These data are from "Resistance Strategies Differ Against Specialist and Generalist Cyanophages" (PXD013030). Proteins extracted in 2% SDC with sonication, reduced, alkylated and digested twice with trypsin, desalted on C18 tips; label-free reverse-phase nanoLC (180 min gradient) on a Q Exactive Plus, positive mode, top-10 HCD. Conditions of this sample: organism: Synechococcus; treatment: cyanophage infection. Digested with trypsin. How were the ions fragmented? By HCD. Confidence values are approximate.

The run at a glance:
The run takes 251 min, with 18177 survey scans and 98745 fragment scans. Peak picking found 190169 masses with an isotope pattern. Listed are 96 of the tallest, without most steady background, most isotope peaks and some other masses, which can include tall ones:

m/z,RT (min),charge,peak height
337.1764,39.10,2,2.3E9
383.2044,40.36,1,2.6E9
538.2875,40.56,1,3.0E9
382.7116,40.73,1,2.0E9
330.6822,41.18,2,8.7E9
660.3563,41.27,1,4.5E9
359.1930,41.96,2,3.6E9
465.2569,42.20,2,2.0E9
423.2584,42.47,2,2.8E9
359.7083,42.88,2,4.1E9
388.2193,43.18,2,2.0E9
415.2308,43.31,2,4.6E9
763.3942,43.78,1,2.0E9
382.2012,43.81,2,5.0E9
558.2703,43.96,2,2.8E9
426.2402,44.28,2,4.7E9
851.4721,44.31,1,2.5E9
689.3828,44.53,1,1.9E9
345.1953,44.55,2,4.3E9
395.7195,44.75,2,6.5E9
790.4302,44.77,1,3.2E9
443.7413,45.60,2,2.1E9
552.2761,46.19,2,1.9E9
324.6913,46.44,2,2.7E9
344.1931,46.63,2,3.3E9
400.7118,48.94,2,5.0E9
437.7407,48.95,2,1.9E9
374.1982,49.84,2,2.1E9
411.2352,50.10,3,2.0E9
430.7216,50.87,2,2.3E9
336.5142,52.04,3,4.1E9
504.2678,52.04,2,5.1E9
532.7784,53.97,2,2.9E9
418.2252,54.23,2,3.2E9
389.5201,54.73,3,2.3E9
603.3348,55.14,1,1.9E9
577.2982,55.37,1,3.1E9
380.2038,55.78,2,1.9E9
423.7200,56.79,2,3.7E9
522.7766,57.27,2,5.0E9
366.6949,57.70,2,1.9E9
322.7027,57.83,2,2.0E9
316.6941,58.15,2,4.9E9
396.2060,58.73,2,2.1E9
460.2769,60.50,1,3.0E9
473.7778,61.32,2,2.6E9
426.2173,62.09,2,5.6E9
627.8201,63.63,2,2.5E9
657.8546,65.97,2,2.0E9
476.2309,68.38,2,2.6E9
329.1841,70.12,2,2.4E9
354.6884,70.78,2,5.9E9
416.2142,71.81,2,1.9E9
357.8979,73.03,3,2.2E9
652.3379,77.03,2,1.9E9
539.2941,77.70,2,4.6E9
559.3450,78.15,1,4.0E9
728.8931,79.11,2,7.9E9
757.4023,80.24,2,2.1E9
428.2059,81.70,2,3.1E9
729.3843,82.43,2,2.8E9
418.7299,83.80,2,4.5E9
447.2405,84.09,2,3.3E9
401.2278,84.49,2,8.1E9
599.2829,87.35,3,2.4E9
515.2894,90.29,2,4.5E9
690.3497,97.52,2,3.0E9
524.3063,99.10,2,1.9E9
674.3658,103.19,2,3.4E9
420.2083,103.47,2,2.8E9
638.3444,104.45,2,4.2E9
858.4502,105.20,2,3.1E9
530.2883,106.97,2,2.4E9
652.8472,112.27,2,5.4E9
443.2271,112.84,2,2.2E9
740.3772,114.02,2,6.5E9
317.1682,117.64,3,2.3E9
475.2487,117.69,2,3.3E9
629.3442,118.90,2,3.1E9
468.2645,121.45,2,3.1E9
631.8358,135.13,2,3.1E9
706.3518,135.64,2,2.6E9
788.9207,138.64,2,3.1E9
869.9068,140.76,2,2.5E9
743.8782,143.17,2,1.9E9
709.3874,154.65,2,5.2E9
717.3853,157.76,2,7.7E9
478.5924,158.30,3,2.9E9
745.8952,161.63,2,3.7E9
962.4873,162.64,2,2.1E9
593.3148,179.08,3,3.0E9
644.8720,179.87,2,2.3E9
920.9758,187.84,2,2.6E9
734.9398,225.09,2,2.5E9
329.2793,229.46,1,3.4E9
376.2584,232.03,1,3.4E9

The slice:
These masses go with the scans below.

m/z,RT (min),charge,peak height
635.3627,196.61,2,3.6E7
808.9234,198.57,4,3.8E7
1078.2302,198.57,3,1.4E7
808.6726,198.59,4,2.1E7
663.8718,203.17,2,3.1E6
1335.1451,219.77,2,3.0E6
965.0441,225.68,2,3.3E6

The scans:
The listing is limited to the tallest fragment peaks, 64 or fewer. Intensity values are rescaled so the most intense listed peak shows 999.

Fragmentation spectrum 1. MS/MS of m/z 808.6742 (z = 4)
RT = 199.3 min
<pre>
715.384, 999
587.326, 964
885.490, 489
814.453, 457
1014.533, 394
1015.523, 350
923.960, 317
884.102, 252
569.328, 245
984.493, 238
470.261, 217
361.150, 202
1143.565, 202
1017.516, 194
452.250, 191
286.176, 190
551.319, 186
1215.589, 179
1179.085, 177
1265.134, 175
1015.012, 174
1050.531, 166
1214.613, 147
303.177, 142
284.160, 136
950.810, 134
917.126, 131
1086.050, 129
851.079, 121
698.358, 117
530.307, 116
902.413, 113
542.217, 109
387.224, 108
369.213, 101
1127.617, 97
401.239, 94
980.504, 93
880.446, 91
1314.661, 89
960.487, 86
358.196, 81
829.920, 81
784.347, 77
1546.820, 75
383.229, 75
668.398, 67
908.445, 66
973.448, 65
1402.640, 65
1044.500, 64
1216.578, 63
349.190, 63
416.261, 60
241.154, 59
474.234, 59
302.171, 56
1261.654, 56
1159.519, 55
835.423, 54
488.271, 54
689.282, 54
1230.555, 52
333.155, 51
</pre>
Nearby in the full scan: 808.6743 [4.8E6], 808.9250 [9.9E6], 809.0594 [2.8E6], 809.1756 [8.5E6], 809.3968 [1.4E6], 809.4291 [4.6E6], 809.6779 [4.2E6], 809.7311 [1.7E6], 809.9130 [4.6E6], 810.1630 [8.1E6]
Candidate sequences:
  SVVTTVVTAADAAGRFLSQNDLEAVQGNIQR as its M+1 isotope	likely
  SVVTTVVTAADAAGRFLSQN[+0.9840]DLEAVQGNIQR	unlikely
Peaks accounted for under the best match: 284.160 (int. VTT-H2O), 286.176 (b(3)), 302.171 (int. VTT), 303.177 (y(2)), 358.196 (y(6)++), 369.213 (b(4)-H2O), 387.224 (b(4)), 401.239 (int. VVTT), 416.261 (y(3)), 470.261 (b(5)-H2O), 488.271 (b(5)), 530.307 (y(4)), 569.328 (b(6)-H2O), 587.326 (y(5)), 668.398 (b(7)-H2O), 698.358 (y(6)-NH3), 715.384 (y(6)), 814.453 (y(7)), 885.490 (y(8)), 1014.533 (y(9)), 1015.523 (y(29)+++), 1127.617 (y(10)), 1546.820 (b(16))

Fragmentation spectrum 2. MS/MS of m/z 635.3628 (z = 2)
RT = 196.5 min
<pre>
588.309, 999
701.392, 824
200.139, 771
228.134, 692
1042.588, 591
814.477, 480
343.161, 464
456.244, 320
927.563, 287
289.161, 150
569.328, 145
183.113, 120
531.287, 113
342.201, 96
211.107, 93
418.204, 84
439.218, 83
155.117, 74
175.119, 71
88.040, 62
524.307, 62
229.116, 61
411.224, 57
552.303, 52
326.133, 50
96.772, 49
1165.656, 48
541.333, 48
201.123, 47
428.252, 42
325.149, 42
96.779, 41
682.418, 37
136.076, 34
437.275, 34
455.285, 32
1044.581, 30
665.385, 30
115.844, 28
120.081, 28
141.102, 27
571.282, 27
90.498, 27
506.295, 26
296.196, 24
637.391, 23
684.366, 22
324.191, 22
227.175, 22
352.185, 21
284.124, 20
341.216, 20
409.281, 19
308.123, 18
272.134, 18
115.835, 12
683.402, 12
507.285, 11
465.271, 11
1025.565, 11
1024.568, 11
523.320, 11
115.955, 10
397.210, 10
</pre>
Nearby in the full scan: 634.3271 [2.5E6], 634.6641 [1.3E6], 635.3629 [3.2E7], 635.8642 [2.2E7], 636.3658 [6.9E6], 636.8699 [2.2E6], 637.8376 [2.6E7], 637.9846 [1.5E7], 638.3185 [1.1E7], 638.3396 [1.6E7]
Candidate sequences:
  NLDLLLGLENR	confident
Peaks accounted for: 88.040 (Imm-D), 175.119 (y(1)), 200.139 (a(2)), 201.123 (int. LD-CO), 211.107 (b(2)-NH3), 227.175 (int. LL), 228.134 (b(2)), 229.116 (int. LD), 272.134 (y(2)-NH3), 289.161 (y(2)), 325.149 (b(3)-H2O), 326.133 (b(3)-NH3), 342.201 (int. LDL), 343.161 (b(3)), 418.204 (y(3)), 428.252 (a(4)), 439.218 (b(4)-NH3), 455.285 (int. LDLL), 456.244 (b(4)), 531.287 (y(4)), 541.333 (a(5)), 552.303 (b(5)-NH3), 569.328 (b(5)), 571.282 (y(5)-NH3), 588.309 (y(5)), 665.385 (b(6)-NH3), 682.418 (b(6)), 684.366 (y(6)-NH3), 701.392 (y(6)), 814.477 (y(7)), 927.563 (y(8)), 1024.568 (y(9)-H2O), 1025.565 (y(9)-NH3), 1042.588 (y(9))

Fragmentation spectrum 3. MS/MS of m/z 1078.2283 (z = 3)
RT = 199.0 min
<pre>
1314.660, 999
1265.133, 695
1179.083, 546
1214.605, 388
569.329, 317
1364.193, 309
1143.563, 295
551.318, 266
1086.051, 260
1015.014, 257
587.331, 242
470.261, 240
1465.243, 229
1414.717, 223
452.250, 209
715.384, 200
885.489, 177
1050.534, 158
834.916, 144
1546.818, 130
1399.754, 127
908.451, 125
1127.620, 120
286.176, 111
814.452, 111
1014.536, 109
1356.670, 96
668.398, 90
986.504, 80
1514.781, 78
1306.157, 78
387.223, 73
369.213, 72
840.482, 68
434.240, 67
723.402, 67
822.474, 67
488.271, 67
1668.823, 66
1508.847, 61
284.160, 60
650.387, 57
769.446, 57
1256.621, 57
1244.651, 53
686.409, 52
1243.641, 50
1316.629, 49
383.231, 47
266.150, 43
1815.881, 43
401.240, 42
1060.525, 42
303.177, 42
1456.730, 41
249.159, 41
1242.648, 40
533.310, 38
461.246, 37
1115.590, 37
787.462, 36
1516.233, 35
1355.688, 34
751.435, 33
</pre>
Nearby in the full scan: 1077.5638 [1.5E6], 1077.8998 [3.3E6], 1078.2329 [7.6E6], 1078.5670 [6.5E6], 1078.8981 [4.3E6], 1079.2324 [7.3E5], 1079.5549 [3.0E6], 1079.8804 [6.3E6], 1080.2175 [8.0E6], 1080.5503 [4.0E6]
Candidate sequences:
  SVVTTVVTAADAAGRFLSQNDLEAVQGNIQR as its M+2 isotope	possible
  SVVTTVVTAADAAGRFLSQ[+0.9840]NDLEAVQGNIQR as its M+1 isotope	unlikely
  SVVTTVVTAADAAGRFLSQN[+0.9840]DLEAVQGNIQR as its M+1 isotope	unlikely
Peaks accounted for under the best match: 286.176 (b(3)), 303.177 (y(2)), 369.213 (b(4)-H2O), 387.223 (b(4)), 401.240 (int. VVTT), 470.261 (b(5)-H2O), 488.271 (b(5)), 569.329 (b(6)-H2O), 587.331 (b(6)), 668.398 (b(7)-H2O), 686.409 (b(7)), 715.384 (y(6)), 769.446 (b(8)-H2O), 787.462 (b(8)), 814.452 (y(7)), 840.482 (b(9)-H2O), 885.489 (y(8)), 986.504 (b(20)-NH3++), 1014.536 (y(9)), 1115.590 (b(12)), 1127.620 (y(10)), 1242.648 (y(11)), 1243.641 (b(14)), 1244.651 (b(14) M+1), 1356.670 (y(12)), 1399.754 (b(15)), 1546.818 (b(16))

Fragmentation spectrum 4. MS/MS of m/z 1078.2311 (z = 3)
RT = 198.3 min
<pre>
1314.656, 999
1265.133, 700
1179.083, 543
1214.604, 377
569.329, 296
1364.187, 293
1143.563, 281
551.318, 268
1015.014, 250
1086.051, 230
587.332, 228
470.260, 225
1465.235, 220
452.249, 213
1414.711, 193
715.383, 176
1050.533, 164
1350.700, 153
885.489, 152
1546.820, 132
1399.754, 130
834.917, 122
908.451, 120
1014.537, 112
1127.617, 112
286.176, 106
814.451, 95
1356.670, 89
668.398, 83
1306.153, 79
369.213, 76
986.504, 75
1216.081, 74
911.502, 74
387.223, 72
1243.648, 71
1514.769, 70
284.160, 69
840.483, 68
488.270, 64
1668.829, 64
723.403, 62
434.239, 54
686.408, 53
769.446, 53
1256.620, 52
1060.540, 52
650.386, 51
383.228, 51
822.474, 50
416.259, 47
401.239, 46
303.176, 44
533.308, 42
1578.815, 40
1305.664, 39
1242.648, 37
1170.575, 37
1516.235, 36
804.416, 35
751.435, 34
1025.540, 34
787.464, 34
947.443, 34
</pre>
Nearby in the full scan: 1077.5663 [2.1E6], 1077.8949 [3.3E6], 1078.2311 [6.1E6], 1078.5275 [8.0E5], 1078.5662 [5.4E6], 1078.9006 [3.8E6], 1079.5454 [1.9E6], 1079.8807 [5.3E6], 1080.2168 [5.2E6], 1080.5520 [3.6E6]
Candidate sequences:
  SVVTTVVTAADAAGRFLSQNDLEAVQGNIQR as its M+2 isotope	probable
Peaks accounted for: 286.176 (b(3)), 303.176 (y(2)), 369.213 (b(4)-H2O), 387.223 (b(4)), 401.239 (int. VVTT), 416.259 (y(3)), 470.260 (b(5)-H2O), 488.270 (b(5)), 569.329 (b(6)-H2O), 587.332 (b(6)), 668.398 (b(7)-H2O), 686.408 (b(7)), 715.383 (y(6)), 769.446 (b(8)-H2O), 787.464 (b(8)), 814.451 (y(7)), 840.483 (b(9)-H2O), 885.489 (y(8)), 986.504 (b(20)-NH3++), 1014.537 (y(9)), 1127.617 (y(10)), 1242.648 (y(11)), 1243.648 (b(14)), 1356.670 (y(12)), 1399.754 (b(15)), 1546.820 (b(16))

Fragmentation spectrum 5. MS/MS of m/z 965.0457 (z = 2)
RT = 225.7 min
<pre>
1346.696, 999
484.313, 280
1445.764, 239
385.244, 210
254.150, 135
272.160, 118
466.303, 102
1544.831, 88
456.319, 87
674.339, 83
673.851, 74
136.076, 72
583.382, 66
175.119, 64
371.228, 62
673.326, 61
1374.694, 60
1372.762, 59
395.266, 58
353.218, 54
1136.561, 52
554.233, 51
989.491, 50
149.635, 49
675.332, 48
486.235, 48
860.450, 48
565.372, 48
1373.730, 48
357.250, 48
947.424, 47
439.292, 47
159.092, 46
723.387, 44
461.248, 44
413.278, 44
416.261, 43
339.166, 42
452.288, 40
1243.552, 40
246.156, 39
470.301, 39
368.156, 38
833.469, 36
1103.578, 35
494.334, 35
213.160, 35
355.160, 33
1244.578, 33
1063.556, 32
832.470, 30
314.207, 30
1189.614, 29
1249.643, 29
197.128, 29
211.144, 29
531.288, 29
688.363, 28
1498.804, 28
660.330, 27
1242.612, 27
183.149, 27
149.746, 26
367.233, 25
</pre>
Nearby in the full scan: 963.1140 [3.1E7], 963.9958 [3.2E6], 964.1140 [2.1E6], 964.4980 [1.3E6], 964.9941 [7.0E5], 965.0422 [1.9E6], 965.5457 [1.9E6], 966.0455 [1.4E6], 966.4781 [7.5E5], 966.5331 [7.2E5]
Candidate sequences:
  ASLLVVPLFETVEDLQR	probable
Peaks accounted for: 175.119 (y(1)), 183.149 (int. PL-CO), 197.128 (int. VP), 211.144 (int. PL), 213.160 (int. LV), 254.150 (b(3)-H2O), 272.160 (b(3)), 314.207 (int. SLL), 357.250 (a(4)), 367.233 (b(4)-H2O), 385.244 (b(4)), 413.278 (int. SLLV), 416.261 (y(3)), 456.319 (a(5)), 466.303 (b(5)-H2O), 484.313 (b(5)), 531.288 (y(4)), 565.372 (b(6)-H2O), 583.382 (b(6)), 660.330 (y(5)), 673.851 (y(11)++), 723.387 (y(12)++), 860.450 (y(7)), 989.491 (y(8)), 1136.561 (y(9)), 1249.643 (y(10)), 1346.696 (y(11)), 1445.764 (y(12)), 1544.831 (y(13))

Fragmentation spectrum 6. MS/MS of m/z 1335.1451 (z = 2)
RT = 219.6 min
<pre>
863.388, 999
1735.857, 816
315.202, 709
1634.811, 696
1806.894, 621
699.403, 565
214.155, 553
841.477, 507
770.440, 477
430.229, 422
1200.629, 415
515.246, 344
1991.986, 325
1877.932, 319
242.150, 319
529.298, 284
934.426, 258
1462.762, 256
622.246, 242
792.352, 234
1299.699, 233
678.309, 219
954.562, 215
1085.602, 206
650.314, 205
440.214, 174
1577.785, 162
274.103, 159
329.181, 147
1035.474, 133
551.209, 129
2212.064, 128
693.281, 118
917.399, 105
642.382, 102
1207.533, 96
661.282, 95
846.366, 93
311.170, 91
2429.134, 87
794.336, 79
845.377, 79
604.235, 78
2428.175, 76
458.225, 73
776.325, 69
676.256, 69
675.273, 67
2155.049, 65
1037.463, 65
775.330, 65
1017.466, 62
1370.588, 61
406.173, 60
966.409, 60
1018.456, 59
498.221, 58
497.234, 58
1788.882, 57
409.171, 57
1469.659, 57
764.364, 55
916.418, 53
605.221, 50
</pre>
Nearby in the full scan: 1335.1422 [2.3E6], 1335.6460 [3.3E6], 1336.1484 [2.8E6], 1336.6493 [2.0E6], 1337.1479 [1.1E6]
Candidate sequences: unassigned

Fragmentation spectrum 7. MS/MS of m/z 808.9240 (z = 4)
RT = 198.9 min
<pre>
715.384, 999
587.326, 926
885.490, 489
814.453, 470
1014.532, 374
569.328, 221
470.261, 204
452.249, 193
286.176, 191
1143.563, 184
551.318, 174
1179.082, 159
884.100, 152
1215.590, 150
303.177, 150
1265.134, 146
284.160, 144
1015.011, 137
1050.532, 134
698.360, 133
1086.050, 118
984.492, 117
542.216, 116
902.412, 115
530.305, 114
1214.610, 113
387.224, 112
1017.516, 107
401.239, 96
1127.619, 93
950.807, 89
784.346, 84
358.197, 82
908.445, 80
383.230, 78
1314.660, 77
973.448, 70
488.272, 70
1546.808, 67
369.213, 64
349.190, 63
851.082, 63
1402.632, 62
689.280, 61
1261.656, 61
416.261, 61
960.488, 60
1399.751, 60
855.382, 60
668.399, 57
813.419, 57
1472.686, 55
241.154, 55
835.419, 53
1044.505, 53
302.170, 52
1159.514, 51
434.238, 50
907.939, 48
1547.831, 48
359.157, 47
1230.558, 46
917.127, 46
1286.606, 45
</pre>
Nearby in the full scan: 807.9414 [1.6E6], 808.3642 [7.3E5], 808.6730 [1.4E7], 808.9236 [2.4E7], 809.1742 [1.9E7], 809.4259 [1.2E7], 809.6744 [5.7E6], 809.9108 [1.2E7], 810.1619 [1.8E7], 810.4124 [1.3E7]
Candidate sequences:
  SVVTTVVTAADAAGRFLSQNDLEAVQGNIQR as its M+2 isotope	possible
  SVVTTVVTAADAAGRFLSQN[+0.9840]DLEAVQGNIQR as its M+1 isotope	unlikely
  SVVTTVVTAADAAGRFLSQ[+0.9840]NDLEAVQGNIQR as its M+1 isotope	unlikely
Peaks accounted for under the best match: 284.160 (int. VTT-H2O), 286.176 (b(3)), 302.170 (int. VTT), 303.177 (y(2)), 358.197 (y(6)++), 359.157 (int. TAAD), 369.213 (b(4)-H2O), 387.224 (b(4)), 401.239 (int. VVTT), 416.261 (y(3)), 470.261 (b(5)-H2O), 488.272 (b(5)), 530.305 (y(4)), 569.328 (b(6)-H2O), 587.326 (y(5)), 668.399 (b(7)-H2O), 698.360 (y(6)-NH3), 715.384 (y(6)), 814.453 (y(7)), 885.490 (y(8)), 1014.532 (y(9)), 1127.619 (y(10)), 1399.751 (b(15))

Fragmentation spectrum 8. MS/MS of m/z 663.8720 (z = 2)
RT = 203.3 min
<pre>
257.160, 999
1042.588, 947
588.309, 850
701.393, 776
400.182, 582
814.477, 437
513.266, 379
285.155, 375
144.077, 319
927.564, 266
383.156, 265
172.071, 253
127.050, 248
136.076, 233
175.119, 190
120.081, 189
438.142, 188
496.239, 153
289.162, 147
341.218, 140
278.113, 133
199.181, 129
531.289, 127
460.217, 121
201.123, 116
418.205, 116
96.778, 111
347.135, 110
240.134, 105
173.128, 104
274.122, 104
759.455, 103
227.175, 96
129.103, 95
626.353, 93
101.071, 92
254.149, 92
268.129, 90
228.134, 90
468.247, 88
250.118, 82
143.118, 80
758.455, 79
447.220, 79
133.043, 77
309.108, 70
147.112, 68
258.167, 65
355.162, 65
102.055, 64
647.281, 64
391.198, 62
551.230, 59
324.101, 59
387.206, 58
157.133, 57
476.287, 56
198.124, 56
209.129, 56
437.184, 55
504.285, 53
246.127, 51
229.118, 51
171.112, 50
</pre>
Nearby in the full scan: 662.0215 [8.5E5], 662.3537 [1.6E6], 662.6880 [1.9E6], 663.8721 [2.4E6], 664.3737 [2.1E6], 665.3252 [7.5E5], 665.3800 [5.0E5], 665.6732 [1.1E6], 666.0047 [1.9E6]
Against scan 2, the neutral mass is about 57.02 Da heavier. The peaks in common include that scan's y(2), y(3), y(4), y(5), y(6), y(7), y(8) and y(9). Moved by the same mass: scan 2's b(2) to 285.155, b(3) to 400.182, b(4) to 513.266, b(5) to 626.353.
Candidate sequences:
  [+57.0215]-NLDLLLGLENR	likely
Peaks accounted for: 102.055 (Imm-E), 143.118 (int. LG-CO), 144.077 (a(1)), 171.112 (int. LG), 172.071 (b(1)), 175.119 (y(1)), 199.181 (int. LL-CO), 201.123 (int. LD-CO), 227.175 (int. LL), 229.118 (int. LD), 257.160 (a(2)), 268.129 (b(2)-NH3), 285.155 (b(2)), 289.162 (y(2)), 383.156 (b(3)-NH3), 400.182 (b(3)), 418.205 (y(3)), 496.239 (b(4)-NH3), 513.266 (b(4)), 531.289 (y(4)), 588.309 (y(5)), 626.353 (b(5)), 701.393 (y(6)), 814.477 (y(7)), 927.564 (y(8)), 1042.588 (y(9))

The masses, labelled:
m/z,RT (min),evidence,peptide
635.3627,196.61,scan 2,NLDLLLGLENR
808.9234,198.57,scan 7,SVVTTVVTAADAAGRFLSQNDLEAVQGNIQR as its M+2 isotope (uncertain)
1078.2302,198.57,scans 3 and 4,SVVTTVVTAADAAGRFLSQNDLEAVQGNIQR as its M+2 isotope
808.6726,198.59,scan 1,SVVTTVVTAADAAGRFLSQNDLEAVQGNIQR as its M+1 isotope (uncertain)
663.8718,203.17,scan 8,[+57.0215]-NLDLLLGLENR (uncertain)
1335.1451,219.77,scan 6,unknown
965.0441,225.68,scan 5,ASLLVVPLFETVEDLQR